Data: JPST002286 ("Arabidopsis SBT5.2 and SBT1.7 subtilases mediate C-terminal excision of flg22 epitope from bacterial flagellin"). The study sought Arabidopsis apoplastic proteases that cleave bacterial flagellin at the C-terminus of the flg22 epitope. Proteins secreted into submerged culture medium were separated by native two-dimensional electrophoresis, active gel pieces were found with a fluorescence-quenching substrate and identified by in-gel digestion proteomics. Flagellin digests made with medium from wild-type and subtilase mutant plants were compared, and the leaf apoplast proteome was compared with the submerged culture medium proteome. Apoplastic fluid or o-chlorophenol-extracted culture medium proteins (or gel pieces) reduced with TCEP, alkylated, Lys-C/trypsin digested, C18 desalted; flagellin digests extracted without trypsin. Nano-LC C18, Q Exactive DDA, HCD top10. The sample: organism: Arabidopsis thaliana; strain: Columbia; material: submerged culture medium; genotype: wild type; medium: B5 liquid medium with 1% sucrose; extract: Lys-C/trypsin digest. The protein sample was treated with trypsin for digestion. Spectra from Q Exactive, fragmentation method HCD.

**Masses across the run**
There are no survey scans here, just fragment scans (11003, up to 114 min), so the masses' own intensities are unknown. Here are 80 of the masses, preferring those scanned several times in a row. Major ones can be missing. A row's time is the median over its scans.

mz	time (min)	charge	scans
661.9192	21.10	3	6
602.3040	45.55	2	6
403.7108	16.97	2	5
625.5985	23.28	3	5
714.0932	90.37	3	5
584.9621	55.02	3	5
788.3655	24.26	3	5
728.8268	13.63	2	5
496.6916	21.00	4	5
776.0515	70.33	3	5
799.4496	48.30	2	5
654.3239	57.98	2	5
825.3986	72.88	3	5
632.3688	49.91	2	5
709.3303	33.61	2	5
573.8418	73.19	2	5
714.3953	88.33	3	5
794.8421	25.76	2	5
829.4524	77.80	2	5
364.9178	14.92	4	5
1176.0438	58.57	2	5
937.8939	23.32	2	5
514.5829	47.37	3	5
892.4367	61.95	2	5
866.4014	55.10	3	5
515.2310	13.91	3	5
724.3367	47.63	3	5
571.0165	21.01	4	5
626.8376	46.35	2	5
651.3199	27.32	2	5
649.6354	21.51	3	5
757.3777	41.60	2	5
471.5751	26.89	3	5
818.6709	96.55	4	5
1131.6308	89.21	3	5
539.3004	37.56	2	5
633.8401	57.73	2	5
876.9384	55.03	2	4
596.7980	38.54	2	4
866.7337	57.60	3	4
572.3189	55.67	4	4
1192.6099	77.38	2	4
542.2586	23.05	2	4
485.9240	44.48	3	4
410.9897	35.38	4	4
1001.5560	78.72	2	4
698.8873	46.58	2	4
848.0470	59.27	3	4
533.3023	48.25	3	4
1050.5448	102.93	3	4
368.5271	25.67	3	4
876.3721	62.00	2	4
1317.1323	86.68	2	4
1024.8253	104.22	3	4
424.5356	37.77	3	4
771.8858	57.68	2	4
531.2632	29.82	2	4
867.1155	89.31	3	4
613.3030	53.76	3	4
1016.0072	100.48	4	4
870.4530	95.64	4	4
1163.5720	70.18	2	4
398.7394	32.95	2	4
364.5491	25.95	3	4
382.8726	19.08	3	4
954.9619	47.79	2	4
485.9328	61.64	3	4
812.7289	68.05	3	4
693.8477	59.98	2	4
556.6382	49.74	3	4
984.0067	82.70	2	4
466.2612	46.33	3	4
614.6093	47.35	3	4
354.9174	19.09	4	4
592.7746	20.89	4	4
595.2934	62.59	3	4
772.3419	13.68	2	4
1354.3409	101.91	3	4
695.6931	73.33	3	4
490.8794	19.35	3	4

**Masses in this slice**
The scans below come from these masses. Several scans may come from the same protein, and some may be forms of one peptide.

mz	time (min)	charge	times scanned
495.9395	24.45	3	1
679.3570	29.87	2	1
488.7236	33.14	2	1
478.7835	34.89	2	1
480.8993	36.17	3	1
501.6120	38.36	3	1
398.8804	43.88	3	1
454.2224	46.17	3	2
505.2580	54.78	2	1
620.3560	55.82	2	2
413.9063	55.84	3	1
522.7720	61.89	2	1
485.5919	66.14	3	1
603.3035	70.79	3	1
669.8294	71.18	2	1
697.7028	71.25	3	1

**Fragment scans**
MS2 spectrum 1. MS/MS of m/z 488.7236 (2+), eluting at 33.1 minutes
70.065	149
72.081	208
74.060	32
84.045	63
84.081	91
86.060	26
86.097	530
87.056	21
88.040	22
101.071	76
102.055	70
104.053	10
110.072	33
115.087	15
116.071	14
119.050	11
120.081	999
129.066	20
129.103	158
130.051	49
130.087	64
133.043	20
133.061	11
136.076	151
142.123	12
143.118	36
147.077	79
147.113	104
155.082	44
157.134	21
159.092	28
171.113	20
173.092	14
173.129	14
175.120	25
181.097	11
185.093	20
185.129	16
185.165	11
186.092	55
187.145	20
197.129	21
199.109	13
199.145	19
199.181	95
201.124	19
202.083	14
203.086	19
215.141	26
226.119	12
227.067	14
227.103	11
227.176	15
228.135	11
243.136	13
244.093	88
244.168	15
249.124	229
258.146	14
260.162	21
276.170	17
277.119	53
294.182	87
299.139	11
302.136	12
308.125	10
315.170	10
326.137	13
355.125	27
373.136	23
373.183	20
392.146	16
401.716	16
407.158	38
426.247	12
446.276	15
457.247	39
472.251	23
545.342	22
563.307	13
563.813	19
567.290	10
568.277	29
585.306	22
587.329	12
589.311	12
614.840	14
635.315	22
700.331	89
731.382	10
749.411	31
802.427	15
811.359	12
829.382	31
Best hit: FEDQYFK (prob. 0.99)
From: Berberine bridge enzyme-like 22 (FAD-OXR, Q9SUC6, Arabidopsis thaliana)
Fragment annotation: 84.045 Imm-E-H2O, 84.081 Imm-K-NH3, 88.040 Imm-D, 101.071 Imm-Q, 102.055 Imm-E, 120.081 Imm-F, 129.103 y1-H2O, 130.087 y1-NH3, 136.076 Imm-Y, 147.113 y1, 249.124 a2, 276.170 y2-H2O, 277.119 b2, 294.182 y2, 355.125 int. EDQ-H2O, 373.136 int. EDQ, 392.146 b3, 407.158 int. DQY, 457.247 y3, 568.277 y4-NH3, 585.306 y4, 700.331 y5, 811.359 y6-H2O, 829.382 y6

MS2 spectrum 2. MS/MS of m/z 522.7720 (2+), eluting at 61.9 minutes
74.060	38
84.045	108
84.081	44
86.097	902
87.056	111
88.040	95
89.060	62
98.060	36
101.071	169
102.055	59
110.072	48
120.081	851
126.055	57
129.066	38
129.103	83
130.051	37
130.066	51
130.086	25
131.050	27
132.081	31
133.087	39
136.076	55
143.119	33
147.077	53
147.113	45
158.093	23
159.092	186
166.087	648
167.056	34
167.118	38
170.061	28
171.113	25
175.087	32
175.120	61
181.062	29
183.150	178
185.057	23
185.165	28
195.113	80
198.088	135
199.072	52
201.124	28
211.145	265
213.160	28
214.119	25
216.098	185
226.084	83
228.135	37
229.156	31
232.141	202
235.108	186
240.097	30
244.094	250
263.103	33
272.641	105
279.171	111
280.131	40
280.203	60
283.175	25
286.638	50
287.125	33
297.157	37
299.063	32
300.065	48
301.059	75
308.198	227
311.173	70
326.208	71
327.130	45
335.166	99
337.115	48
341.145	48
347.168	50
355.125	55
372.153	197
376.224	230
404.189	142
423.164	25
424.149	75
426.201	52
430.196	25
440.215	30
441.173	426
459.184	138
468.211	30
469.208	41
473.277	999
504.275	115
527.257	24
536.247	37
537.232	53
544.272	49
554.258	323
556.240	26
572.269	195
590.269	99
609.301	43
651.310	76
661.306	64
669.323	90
Best hit: NEQSIPPLF (prob. 0.99)
From: Berberine bridge enzyme-like 22 (FAD-OXR, Q9SUC6, Arabidopsis thaliana)
Fragment annotation: 84.045 Imm-E-H2O, 86.097 Imm-L/I, 87.056 a1, 101.071 Imm-Q, 102.055 Imm-E, 120.081 Imm-F, 166.087 y1, 167.118 int. PP-CO, 183.150 int. IP-CO, 195.113 int. PP, 201.124 int. SI, 211.145 int. IP, 216.098 a2, 226.084 b2-H2O, 244.094 b2, 279.171 y2, 308.198 int. IPP, 355.125 b3-NH3, 372.153 b3, 376.224 y3, 441.173 b4-H2O, 459.184 b4, 473.277 y4, 544.272 a5, 554.258 b5-H2O, 572.269 b5, 651.310 b6-H2O, 669.323 b6

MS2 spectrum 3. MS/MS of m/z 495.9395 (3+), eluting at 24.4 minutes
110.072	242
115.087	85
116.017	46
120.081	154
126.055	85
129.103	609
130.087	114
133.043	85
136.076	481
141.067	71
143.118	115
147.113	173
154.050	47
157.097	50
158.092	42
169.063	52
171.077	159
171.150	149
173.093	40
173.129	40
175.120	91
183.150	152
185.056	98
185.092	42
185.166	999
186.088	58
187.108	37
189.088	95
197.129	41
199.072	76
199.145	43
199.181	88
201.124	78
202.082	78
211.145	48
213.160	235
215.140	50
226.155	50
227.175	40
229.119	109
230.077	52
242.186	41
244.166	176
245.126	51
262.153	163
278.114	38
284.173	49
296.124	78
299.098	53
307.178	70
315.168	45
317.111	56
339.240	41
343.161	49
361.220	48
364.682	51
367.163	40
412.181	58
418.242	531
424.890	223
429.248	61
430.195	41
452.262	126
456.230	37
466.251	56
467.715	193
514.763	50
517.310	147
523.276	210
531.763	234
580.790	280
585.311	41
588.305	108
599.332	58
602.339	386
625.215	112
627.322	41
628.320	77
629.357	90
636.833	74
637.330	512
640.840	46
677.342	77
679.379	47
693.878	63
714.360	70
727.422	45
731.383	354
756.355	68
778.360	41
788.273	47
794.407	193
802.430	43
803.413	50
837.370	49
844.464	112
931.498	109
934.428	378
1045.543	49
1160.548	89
Best hit: VIIDNSLEGNQRK (prob. 0.99)
From: Berberine bridge enzyme-like 22 (FAD-OXR, Q9SUC6, Arabidopsis thaliana)
Fragment annotation: 129.103 y1-H2O, 130.087 y1-NH3, 147.113 y1, 185.166 a2, 213.160 b2, 299.098 int. DNS-H2O, 315.168 int. NSL, 317.111 int. DNS, 343.161 int. IDN, 430.195 int. IDNS, 456.230 int. GNQR, 466.251 y8²⁺, 514.763 y9-NH3²⁺, 523.276 y9²⁺, 580.790 y10²⁺, 585.311 y5-NH3, 602.339 y5, 628.320 y11-H2O²⁺, 637.330 y11²⁺, 693.878 y12²⁺, 714.360 y6-NH3, 731.383 y6, 844.464 y7, 931.498 y8, 1045.543 y9

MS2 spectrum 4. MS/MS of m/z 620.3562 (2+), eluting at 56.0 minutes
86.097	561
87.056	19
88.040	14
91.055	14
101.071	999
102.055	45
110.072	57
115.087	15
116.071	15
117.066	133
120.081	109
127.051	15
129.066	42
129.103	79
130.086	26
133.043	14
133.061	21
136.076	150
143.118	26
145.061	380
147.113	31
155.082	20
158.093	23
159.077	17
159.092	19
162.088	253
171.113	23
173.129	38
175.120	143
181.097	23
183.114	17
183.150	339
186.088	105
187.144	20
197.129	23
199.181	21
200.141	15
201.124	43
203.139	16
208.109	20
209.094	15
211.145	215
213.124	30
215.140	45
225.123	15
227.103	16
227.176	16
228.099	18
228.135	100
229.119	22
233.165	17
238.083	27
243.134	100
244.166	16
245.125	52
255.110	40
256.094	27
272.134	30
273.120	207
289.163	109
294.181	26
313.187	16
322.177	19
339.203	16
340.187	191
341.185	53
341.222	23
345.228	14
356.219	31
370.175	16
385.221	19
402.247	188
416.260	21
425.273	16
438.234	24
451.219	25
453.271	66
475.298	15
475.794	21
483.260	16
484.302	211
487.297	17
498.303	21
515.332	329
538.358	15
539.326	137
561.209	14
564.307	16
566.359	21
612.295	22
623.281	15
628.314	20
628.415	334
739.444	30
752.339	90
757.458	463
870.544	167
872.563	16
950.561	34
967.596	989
Best hit: SGQPLEILLNR (prob. 0.99)
From: Berberine bridge enzyme-like 22 (FAD-OXR, Q9SUC6, Arabidopsis thaliana)
Fragment annotation: 86.097 Imm-L/I, 87.056 Imm-N, 101.071 Imm-Q, 102.055 Imm-E, 117.066 a2, 127.051 b2-H2O, 145.061 b2, 158.093 y1-NH3, 175.120 y1, 183.150 int. PL-CO, 186.088 int. GQ, 199.181 int. IL-CO, 200.141 int. LN-CO, 211.145 int. PL, 215.140 int. LE-CO, 225.123 int. LE-H2O, 227.176 int. IL, 228.135 int. LN, 243.134 int. LE, 245.125 a3, 255.110 b3-H2O, 256.094 b3-NH3, 272.134 y2-NH3, 273.120 b3, 289.163 y2, 322.177 int. PLE-H2O, 339.203 int. QPL, 340.187 int. PLE, 341.222 int. LLN, 356.219 int. LEI, 370.175 b4, 385.221 y3-NH3, 402.247 y3, 453.271 int. PLEI, 475.298 y8-H2O²⁺, 475.794 y8-NH3²⁺, 483.260 b5, 484.302 y8²⁺, 498.303 y4-NH3, 515.332 y4, 539.326 y9-H2O²⁺, 566.359 int. PLEIL, 612.295 b6, 628.415 y5, 739.444 y6-H2O, 757.458 y6, 870.544 y7, 950.561 y8-NH3, 967.596 y8

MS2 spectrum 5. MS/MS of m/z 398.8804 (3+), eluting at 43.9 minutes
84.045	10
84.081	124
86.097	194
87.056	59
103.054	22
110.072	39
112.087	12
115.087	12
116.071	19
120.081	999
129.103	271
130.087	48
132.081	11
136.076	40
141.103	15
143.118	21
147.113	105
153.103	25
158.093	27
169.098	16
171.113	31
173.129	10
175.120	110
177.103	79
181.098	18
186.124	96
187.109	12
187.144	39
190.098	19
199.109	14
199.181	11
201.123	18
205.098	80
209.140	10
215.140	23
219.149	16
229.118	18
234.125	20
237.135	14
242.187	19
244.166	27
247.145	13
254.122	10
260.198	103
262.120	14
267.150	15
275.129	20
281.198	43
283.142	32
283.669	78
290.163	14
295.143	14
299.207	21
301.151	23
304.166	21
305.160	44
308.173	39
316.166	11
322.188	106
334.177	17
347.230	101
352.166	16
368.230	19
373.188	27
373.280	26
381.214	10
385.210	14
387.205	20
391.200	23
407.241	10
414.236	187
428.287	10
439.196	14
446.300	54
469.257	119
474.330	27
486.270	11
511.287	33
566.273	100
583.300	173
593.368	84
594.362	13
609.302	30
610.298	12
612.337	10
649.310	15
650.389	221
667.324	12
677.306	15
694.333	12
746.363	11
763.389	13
Best hit: GKIDPTNFFR (prob. 0.99)
From: Berberine bridge enzyme-like 22 (FAD-OXR, Q9SUC6, Arabidopsis thaliana) (or a close relative)
Fragment annotation: 84.081 Imm-K-NH3, 86.097 Imm-L/I, 87.056 Imm-N, 112.087 Imm-R-NH3, 120.081 Imm-F, 141.103 b3-H2O²⁺, 158.093 y1-NH3, 169.098 b2-NH3, 175.120 y1, 186.124 b2, 199.109 b4-NH3²⁺, 201.123 int. ID-CO, 229.118 int. ID, 234.125 int. NF-CO, 242.187 int. KI, 247.145 b5-H2O²⁺, 262.120 int. NF, 267.150 int. FF-CO, 281.198 b3-H2O, 295.143 int. FF, 299.207 b3, 305.160 y2-NH3, 322.188 y2, 391.200 y6²⁺, 414.236 b4, 469.257 y3, 511.287 b5, 566.273 y4-NH3, 583.300 y4, 612.337 b6, 667.324 y5-NH3, 763.389 y6-H2O
Looks chimeric with: FGFVSLK [z=2] - 147.113 y1, 205.098 b2, 260.198 y2, 347.230 y3, 352.166 b3, 446.300 y4, 593.368 y5, 650.389 y6

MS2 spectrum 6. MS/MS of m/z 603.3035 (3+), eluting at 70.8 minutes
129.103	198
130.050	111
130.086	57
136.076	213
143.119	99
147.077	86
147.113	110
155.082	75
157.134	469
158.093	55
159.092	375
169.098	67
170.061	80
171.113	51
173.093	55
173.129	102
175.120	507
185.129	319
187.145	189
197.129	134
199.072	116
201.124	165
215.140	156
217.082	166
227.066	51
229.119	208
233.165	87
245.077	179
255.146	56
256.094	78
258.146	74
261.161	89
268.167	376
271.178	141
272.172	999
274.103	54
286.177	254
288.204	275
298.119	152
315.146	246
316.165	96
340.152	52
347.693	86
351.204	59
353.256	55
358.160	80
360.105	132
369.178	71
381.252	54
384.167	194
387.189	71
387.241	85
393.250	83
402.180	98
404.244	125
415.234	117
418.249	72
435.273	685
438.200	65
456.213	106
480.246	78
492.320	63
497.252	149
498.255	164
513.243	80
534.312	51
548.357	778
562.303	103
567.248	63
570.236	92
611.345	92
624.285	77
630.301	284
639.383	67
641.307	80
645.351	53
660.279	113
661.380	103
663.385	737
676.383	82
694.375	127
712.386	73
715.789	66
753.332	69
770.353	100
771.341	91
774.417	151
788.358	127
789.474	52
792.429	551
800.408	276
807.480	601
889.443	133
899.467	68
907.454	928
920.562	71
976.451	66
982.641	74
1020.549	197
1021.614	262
Best hit: WQSIGSELDEDLFIR (prob. 0.90)
From: Berberine bridge enzyme-like 22 (FAD-OXR, Q9SUC6, Arabidopsis thaliana)
Fragment annotation: 143.119 int. IG-CO, 158.093 y1-NH3, 159.092 Imm-W, 171.113 int. IG, 173.129 int. SI-CO, 175.120 y1, 199.072 int. SE-H2O, 201.124 int. SI, 217.082 int. SE, 227.066 int. DE-H2O, 229.119 int. LD, 233.165 int. LF-CO, 245.077 int. DE, 256.094 int. GSE-H2O, 258.146 int. SIG, 261.161 int. LF, 271.178 y2-NH3, 274.103 int. GSE, 288.204 y2, 298.119 b2-NH3, 315.146 b2, 340.152 int. ELD-H2O, 358.160 int. ELD, 360.105 int. DED, 384.167 b3-H2O, 387.189 int. IGSE, 402.180 b3, 418.249 y3-NH3, 435.273 y3, 497.252 b4-H2O, 548.357 y4, 641.307 b6-H2O, 663.385 y5, 770.353 b7-H2O, 774.417 y6-H2O, 788.358 b7, 792.429 y6, 889.443 y7-H2O, 907.454 y7, 1020.549 y8
Looks chimeric with: AITLPAFVFVK [z=2] - 147.113 y1, 185.129 b2, 286.177 b3, 393.250 y3, 492.320 y4, 807.480 y7, 920.562 y8, 1021.614 y9

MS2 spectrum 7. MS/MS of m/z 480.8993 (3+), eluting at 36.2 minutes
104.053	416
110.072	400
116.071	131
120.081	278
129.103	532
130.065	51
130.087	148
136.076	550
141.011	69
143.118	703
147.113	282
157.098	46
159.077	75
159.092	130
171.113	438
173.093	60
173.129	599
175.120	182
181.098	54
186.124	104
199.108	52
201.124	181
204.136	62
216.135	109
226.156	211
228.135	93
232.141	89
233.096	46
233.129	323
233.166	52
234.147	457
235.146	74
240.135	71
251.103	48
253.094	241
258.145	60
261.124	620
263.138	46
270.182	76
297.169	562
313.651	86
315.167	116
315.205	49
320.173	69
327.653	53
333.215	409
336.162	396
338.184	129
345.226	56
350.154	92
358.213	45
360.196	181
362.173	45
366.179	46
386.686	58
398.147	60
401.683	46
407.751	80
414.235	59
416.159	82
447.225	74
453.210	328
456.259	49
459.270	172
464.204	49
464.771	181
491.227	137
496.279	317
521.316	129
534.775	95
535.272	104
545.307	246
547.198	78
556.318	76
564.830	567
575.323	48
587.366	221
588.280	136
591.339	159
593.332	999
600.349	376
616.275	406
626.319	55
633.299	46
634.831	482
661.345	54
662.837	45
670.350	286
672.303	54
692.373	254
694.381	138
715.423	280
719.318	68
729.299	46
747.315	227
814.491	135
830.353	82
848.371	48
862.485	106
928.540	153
Best hit: SLHDYMTPYVSK (prob. 0.99)
From: Berberine bridge enzyme-like 22 (FAD-OXR, Q9SUC6, Arabidopsis thaliana)
Fragment annotation: 104.053 Imm-M, 110.072 Imm-H, 129.103 y1-H2O, 130.087 y1-NH3, 136.076 Imm-Y, 147.113 y1, 173.129 a2, 201.124 b2, 216.135 y2-H2O, 234.147 y2, 297.169 y5²⁺, 315.205 y3-H2O, 320.173 b3-H2O, 333.215 y3, 338.184 b3, 360.196 int. PYV, 362.173 int. TPY, 366.179 int. LHD, 416.159 int. HDY, 447.225 int. PYVS, 453.210 b4, 464.204 b8-H2O²⁺, 496.279 y4, 547.198 int. HDYM, 575.323 y5-H2O, 588.280 a5, 593.332 y5, 616.275 b5, 694.381 y6, 719.318 a6, 729.299 b6-H2O, 747.315 b6, 830.353 b7-H2O, 848.371 b7

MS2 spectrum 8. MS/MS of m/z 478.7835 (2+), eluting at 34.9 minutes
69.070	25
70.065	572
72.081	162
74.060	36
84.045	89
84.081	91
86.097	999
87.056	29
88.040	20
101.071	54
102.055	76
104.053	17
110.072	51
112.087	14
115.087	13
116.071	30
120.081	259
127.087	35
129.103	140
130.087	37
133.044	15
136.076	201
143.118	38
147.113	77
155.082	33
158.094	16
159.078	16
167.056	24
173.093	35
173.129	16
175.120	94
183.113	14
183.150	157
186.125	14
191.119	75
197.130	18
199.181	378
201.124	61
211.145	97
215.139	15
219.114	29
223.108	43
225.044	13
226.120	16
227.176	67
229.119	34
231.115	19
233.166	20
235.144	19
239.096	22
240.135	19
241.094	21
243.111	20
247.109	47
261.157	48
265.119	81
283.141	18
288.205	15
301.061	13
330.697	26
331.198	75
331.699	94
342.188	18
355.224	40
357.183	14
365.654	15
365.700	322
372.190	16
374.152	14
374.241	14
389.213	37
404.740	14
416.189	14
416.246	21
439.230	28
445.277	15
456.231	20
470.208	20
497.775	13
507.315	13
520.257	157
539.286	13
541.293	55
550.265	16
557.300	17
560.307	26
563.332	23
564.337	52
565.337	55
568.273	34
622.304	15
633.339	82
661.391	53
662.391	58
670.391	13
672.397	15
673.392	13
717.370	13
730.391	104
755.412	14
Best hit: LIPLMNQK (prob. 0.95)
From: Berberine bridge enzyme-like 22 (FAD-OXR, Q9SUC6, Arabidopsis thaliana) (or a close relative)
Fragment annotation: 70.065 Imm-P, 84.045 Imm-Q-NH3, 84.081 Imm-K-NH3, 86.097 Imm-L/I, 87.056 Imm-N, 101.071 Imm-Q, 104.053 Imm-M, 129.103 y1-H2O, 130.087 y1-NH3, 147.113 y1, 183.150 int. IP-CO, 199.181 a2, 211.145 int. IP, 227.176 b2, 243.111 int. NQ, 342.188 int. PLM, 357.183 y6-NH3²⁺, 365.700 y6²⁺, 372.190 y3-NH3, 374.152 int. MNQ, 389.213 y3, 456.231 int. PLMN, 520.257 y4, 633.339 y5, 730.391 y6

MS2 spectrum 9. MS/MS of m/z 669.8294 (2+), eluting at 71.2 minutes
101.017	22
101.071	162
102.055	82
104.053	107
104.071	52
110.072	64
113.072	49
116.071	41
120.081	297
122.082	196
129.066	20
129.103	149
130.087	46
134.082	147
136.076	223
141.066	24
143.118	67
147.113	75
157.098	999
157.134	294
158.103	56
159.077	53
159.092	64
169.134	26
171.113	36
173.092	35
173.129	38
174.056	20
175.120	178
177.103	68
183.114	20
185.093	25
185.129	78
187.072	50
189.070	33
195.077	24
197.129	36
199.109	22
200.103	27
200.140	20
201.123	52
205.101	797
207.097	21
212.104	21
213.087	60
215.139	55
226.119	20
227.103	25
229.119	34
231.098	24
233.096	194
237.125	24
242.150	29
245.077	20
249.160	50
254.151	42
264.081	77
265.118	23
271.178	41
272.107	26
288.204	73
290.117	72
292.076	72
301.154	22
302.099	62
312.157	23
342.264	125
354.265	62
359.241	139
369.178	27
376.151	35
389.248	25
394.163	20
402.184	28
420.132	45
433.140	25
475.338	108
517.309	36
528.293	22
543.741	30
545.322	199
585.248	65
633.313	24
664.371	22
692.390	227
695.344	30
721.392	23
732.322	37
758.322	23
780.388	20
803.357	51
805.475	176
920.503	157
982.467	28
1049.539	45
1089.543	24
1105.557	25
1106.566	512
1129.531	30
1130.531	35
Best hit: TMGEDLFWALR (prob. 0.85); TMGEDLFWAIR (prob. 0.10)
Leucine and isoleucine cannot be told apart here.
From: Berberine bridge enzyme-like 22 (FAD-OXR, Q9SUC6, Arabidopsis thaliana) (or a close relative)
Fragment annotation, taking the likeliest candidate: 102.055 Imm-E, 104.053 Imm-M, 120.081 Imm-F, 159.092 Imm-W, 175.120 y1, 205.101 a2, 233.096 b2, 271.178 y2-NH3, 272.107 b3-H2O, 288.204 y2, 290.117 b3, 302.099 int. GED, 359.241 y3, 433.140 int. MGED, 528.293 y4-NH3, 545.322 y4, 692.390 y5, 805.475 y6, 920.503 y7, 1049.539 y8, 1089.543 y9-NH3, 1106.566 y9

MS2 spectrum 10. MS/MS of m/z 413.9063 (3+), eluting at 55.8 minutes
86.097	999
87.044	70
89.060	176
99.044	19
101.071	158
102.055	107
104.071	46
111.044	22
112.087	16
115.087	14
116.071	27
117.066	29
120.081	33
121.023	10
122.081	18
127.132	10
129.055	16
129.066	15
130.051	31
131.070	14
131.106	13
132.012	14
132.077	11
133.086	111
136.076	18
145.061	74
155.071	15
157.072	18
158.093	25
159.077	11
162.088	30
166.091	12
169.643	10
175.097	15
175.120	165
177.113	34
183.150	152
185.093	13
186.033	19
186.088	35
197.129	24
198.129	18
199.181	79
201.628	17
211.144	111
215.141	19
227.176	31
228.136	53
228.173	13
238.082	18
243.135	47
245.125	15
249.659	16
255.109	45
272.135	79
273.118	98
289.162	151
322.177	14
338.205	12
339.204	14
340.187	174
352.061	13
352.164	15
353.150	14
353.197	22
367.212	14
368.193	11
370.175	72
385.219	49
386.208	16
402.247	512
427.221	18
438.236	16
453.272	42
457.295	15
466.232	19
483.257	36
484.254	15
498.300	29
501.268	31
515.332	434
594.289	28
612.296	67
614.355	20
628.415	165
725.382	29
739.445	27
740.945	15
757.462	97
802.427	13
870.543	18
Same neutral mass as scan 4, in a different charge state and at about the same time. The peaks in common include that scan's b6, y1, y2, y3, y4, y5, y6 and y7.
Best hit: SGQPLEILLNR (prob. 0.99)
From: Berberine bridge enzyme-like 22 (FAD-OXR, Q9SUC6, Arabidopsis thaliana)
Fragment annotation: 86.097 Imm-L/I, 101.071 Imm-Q, 102.055 Imm-E, 112.087 Imm-R-NH3, 117.066 a2, 145.061 b2, 158.093 y1-NH3, 175.120 y1, 183.150 int. PL-CO, 186.088 int. GQ, 199.181 int. IL-CO, 201.628 y3²⁺, 211.144 int. PL, 215.141 int. LE-CO, 227.176 int. IL, 228.136 int. LN, 243.135 int. LE, 245.125 a3, 249.659 y4-NH3²⁺, 255.109 b3-H2O, 272.135 y2-NH3, 273.118 b3, 289.162 y2, 322.177 int. PLE-H2O, 339.204 int. QPL, 340.187 int. PLE, 352.164 b4-H2O, 353.150 b4-NH3, 370.175 b4, 385.219 y3-NH3, 402.247 y3, 453.272 int. PLEI, 466.232 b5-NH3, 483.257 b5, 498.300 y4-NH3, 515.332 y4, 594.289 b6-H2O, 612.296 b6, 628.415 y5, 725.382 b7, 739.445 y6-H2O, 757.462 y6, 870.543 y7

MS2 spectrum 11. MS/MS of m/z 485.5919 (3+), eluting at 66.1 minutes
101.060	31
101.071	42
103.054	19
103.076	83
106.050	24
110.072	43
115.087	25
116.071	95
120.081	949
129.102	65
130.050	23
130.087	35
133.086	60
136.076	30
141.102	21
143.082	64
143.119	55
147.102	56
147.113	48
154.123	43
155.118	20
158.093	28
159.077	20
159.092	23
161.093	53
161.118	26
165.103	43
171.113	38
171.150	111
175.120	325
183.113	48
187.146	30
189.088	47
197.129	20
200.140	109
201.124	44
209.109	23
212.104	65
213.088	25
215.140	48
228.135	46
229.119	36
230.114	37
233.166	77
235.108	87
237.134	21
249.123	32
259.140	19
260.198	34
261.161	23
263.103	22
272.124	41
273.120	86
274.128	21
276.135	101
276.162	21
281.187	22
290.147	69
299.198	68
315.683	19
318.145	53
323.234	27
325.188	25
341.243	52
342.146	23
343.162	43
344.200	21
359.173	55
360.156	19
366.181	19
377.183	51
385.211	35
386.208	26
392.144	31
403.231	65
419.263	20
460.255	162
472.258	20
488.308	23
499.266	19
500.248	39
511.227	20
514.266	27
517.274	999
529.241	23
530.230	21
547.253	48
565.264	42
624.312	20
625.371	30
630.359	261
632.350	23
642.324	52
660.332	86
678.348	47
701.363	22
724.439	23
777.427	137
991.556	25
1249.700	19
Best hit: STFQTLFLGGIDR (prob. 0.99)
From: Berberine bridge enzyme-like 22 (FAD-OXR, Q9SUC6, Arabidopsis thaliana)
Fragment annotation: 101.071 Imm-Q, 120.081 Imm-F, 143.119 int. LG-CO, 158.093 y1-NH3, 161.093 a2, 171.113 int. LG, 175.120 y1, 187.146 int. TL-CO, 189.088 b2, 197.129 int. TL-H2O, 201.124 int. ID-CO, 212.104 int. QT-H2O, 215.140 int. TL, 228.135 int. LGG, 229.119 int. ID, 230.114 int. QT, 233.166 int. LF-CO, 249.123 int. TF, 259.140 y5²⁺, 261.161 int. LF, 273.120 y2-NH3, 276.135 int. FQ, 290.147 y2, 315.683 y6²⁺, 318.145 b3-H2O, 343.162 int. GGID, 359.173 int. TFQ-H2O, 377.183 int. TFQ, 386.208 y3-NH3, 403.231 y3, 460.255 y4, 499.266 y5-H2O, 500.248 y5-NH3, 517.274 y5, 547.253 b5-H2O, 565.264 b5, 630.359 y6, 660.332 b6-H2O, 678.348 b6, 777.427 y7, 991.556 y9

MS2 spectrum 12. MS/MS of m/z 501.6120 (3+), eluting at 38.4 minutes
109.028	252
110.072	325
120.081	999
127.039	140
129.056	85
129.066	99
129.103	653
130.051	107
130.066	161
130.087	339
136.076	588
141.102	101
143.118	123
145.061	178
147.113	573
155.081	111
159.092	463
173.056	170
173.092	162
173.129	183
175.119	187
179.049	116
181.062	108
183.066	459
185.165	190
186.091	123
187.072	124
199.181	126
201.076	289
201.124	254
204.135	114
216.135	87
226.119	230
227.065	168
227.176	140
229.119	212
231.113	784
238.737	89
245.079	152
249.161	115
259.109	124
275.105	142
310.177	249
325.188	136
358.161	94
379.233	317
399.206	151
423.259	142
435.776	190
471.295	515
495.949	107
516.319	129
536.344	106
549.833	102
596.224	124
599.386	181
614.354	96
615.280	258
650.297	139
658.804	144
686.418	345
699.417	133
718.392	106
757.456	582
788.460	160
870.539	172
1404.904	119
Best hit: QFEDILASKPQVK (prob. 0.99)
From: Dienelactone hydrolase domain-containing protein (AXX17_At3g25100, A0A178VJ10, Arabidopsis thaliana)
Fragment annotation: 120.081 Imm-F, 129.103 y1-H2O, 130.087 y1-NH3, 147.113 y1, 259.109 b2-NH3, 325.188 int. PQV, 358.161 int. EDI, 379.233 y7²⁺, 435.776 y8²⁺, 471.295 y4, 549.833 y10²⁺, 599.386 y5, 614.354 y11²⁺, 615.280 b5-H2O, 686.418 y6, 757.456 y7, 870.539 y8

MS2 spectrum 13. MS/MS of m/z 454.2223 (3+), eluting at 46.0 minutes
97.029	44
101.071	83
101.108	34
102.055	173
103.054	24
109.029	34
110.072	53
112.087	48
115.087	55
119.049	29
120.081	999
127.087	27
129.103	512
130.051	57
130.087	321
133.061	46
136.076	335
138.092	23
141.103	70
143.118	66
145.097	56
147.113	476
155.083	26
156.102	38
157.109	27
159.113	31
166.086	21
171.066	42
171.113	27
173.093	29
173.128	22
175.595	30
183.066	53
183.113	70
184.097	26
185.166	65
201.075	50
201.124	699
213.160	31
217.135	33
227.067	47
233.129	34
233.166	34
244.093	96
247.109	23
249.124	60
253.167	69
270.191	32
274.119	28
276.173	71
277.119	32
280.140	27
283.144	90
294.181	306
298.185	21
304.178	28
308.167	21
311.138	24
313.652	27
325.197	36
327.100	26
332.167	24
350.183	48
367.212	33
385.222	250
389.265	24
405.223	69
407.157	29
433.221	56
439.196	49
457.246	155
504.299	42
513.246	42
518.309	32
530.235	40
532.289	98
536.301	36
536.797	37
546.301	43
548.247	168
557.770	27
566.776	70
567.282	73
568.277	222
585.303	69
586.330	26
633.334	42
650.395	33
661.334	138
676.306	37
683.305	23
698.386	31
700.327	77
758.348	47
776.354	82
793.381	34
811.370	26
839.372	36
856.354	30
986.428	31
Against scan 1, this peptide measures about 384.21 Da heavier. Recurring here: scan 1's y1, y2, y3, y4 and y5. Shifted by that mass: scan 1's b2 to 661.334 (b5 here), b3 to 776.354 (b6 here).
Best hit: DLRFEDQYFK (prob. 0.99)
From: Berberine bridge enzyme-like 22 (FAD-OXR, Q9SUC6, Arabidopsis thaliana)
Fragment annotation: 101.071 Imm-Q, 101.108 Imm-K, 102.055 Imm-E, 112.087 Imm-R-NH3, 120.081 Imm-F, 129.103 y1-H2O, 130.087 y1-NH3, 136.076 Imm-Y, 147.113 y1, 201.124 a2, 244.093 int. DQ, 249.124 int. FE-CO, 270.191 int. LR, 276.173 y2-H2O, 277.119 int. FE, 283.144 int. YF-CO, 294.181 y2, 304.178 int. RF, 311.138 int. YF, 367.212 b3-H2O, 385.222 b3, 407.157 int. DQY, 433.221 int. RFE, 439.196 int. QYF, 457.246 y3, 532.289 b4, 546.301 int. LRFE, 548.247 int. RFED, 557.770 y8-H2O²⁺, 566.776 y8²⁺, 567.282 y8²⁺ isotope, 568.277 y4-NH3, 585.303 y4, 633.334 a5, 661.334 b5, 683.305 y5-NH3, 700.327 y5, 758.348 b6-H2O, 776.354 b6, 811.370 y6-H2O

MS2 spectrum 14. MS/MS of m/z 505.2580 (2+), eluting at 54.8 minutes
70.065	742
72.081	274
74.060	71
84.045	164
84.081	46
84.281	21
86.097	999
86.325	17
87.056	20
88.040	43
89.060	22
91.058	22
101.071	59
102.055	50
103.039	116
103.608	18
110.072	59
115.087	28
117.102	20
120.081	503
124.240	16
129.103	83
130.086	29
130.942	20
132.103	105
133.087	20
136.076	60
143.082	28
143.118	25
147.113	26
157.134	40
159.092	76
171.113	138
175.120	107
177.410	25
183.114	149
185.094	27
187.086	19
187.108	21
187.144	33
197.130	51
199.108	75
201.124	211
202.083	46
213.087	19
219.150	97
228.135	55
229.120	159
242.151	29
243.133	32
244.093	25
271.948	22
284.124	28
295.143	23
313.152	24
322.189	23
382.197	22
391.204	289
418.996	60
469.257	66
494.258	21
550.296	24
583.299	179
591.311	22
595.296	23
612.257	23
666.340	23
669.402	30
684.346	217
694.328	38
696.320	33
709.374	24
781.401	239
Against scan 5, this peptide measures about 185.12 Da lighter. The peaks in common include scan 5's y1, y2, y3, y4 and y6²⁺. Moved by the same mass: scan 5's b4 to 229.120 (b2 here).
Best hit: IDPTNFFR (prob. 0.99)
From: Berberine bridge enzyme-like 22 (FAD-OXR, Q9SUC6, Arabidopsis thaliana) (or a close relative)
Fragment annotation: 70.065 Imm-P, 74.060 Imm-T, 86.097 Imm-L/I, 87.056 Imm-N, 88.040 Imm-D, 120.081 Imm-F, 171.113 int. PT-CO, 175.120 y1, 185.094 int. DP-CO, 199.108 int. PT, 201.124 a2, 213.087 int. DP, 229.120 b2, 295.143 int. FF, 313.152 int. PTN, 322.189 y2, 382.197 y6-H2O²⁺, 391.204 y6²⁺, 469.257 y3, 583.299 y4, 666.340 y5-H2O, 684.346 y5, 781.401 y6

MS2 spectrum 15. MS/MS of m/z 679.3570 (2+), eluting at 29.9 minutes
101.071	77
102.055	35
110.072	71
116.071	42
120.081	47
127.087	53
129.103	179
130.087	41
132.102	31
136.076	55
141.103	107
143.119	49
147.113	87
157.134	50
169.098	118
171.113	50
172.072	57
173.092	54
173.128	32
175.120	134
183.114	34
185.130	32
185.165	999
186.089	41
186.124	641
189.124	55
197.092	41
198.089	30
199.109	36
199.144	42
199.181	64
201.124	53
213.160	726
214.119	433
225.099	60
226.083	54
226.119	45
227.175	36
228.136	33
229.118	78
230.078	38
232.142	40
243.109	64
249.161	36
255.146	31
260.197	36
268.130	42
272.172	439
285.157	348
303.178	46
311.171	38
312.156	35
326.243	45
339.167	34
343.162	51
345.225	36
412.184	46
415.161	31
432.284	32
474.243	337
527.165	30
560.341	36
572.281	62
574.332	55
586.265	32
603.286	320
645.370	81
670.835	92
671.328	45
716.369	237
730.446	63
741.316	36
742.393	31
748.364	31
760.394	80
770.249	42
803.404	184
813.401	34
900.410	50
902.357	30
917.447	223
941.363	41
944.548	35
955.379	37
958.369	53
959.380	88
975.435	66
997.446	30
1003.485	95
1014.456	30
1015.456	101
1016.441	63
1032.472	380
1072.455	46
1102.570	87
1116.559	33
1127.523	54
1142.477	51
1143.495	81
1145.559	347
Compared with scan 3, this peptide measures about 128.10 Da lighter. Recurring here: that scan's b2. Moved by the same mass: scan 3's y5 to 474.243 (y4 here), y6 to 603.286 (y5 here), y7 to 716.369 (y6 here), y8 to 803.404 (y7 here), y9 to 917.447 (y8 here).
Best hit: VIIDNSLEGNQR (prob. 0.99)
From: Berberine bridge enzyme-like 22 (FAD-OXR, Q9SUC6, Arabidopsis thaliana)
Fragment annotation: 101.071 Imm-Q, 102.055 Imm-E, 172.072 int. GN, 173.128 int. SL-CO, 175.120 y1, 183.114 int. SL-H2O, 185.165 a2, 199.181 int. II-CO, 201.124 int. SL, 213.160 b2, 227.175 int. II, 229.118 int. ID, 230.078 int. DN, 243.109 int. NQ, 303.178 y2, 326.243 b3, 343.162 int. IDN, 474.243 y4, 586.265 y5-NH3, 603.286 y5, 716.369 y6, 803.404 y7, 917.447 y8, 1014.456 y9-H2O, 1015.456 y9-NH3, 1032.472 y9, 1145.559 y10

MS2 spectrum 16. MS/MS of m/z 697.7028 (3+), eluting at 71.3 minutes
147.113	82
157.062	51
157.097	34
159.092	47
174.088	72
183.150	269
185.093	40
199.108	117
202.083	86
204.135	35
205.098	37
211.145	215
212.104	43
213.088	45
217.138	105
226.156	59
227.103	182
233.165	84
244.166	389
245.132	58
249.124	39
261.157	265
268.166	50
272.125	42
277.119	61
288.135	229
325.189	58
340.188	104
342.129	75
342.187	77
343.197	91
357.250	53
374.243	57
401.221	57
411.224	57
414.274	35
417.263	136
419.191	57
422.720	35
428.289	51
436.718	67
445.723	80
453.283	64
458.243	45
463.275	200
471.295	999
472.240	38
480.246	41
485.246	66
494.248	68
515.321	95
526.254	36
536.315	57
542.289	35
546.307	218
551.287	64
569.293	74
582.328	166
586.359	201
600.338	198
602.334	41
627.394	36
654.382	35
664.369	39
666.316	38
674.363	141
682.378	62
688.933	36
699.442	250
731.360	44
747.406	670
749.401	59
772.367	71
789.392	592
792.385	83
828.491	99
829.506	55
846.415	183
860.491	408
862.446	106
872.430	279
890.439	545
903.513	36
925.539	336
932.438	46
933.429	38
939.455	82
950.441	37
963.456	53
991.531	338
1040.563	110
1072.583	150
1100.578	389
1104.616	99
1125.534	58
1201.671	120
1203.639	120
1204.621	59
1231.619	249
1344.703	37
Best hit: RFLEQDTPLMIFEPLGGK (prob. 0.99)
From: Berberine bridge enzyme-like 22 (FAD-OXR, Q9SUC6, Arabidopsis thaliana)
Fragment annotation: 147.113 y1, 183.150 int. PL-CO, 199.108 int. TP, 204.135 y2, 211.145 int. PL, 217.138 int. LM-CO, 227.103 int. EP, 245.132 int. LM, 249.124 int. FE-CO, 261.157 y3, 268.166 int. PLG, 277.119 int. FE, 325.189 int. PLGG, 340.188 int. EPL, 342.187 int. PLM, 374.243 y4, 417.263 b3, 436.718 b7-H2O²⁺, 445.723 b7²⁺, 471.295 y5, 485.246 b8-H2O²⁺, 494.248 b8²⁺, 546.307 b4, 582.328 y6-H2O, 600.338 y6, 674.363 b5, 747.406 y7, 772.367 b6-NH3, 789.392 b6, 860.491 y8, 862.446 a7, 872.430 b7-H2O, 890.439 b7, 991.531 y9, 1072.583 a9, 1100.578 b9, 1104.616 y10, 1201.671 y11, 1231.619 b10, 1344.703 b11

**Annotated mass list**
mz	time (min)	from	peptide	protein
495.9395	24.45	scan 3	VIIDNSLEGNQRK	FAD-OXR
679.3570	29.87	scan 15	VIIDNSLEGNQR	FAD-OXR
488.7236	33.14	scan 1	FEDQYFK	FAD-OXR
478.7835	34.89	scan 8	LIPLMNQK	FAD-OXR (or a close relative)
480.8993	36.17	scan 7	SLHDYMTPYVSK	FAD-OXR
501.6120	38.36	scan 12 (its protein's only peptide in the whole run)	QFEDILASKPQVK	Dienelactone hydrolase domain-containing protein (A0A178VJ10) (rests on one peptide)
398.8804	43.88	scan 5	GKIDPTNFFR	FAD-OXR (or a close relative)
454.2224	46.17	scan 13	DLRFEDQYFK	FAD-OXR
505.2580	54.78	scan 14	IDPTNFFR	FAD-OXR (or a close relative)
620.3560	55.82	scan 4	SGQPLEILLNR	FAD-OXR
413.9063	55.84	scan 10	SGQPLEILLNR	FAD-OXR
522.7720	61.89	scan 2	NEQSIPPLF	FAD-OXR
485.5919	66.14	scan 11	STFQTLFLGGIDR	FAD-OXR
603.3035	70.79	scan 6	WQSIGSELDEDLFIR	FAD-OXR
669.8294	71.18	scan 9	TMGEDLFWALR	FAD-OXR (or a close relative)
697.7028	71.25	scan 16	RFLEQDTPLMIFEPLGGK	FAD-OXR

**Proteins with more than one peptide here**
- Scans 1, 2, 3, 4, 5, 6, 7, 8, 9, 10, 11, 13, 14, 15 and 16: 14 peptides of Berberine bridge enzyme-like 22 (FAD-OXR, Q9SUC6, Arabidopsis thaliana). These scans cover residues 221-231, 275-302, 305-325, 352-372, 393-410, 454-465 and 512-530 of its 530 residues. 4 of the peptides could also come from a close relative.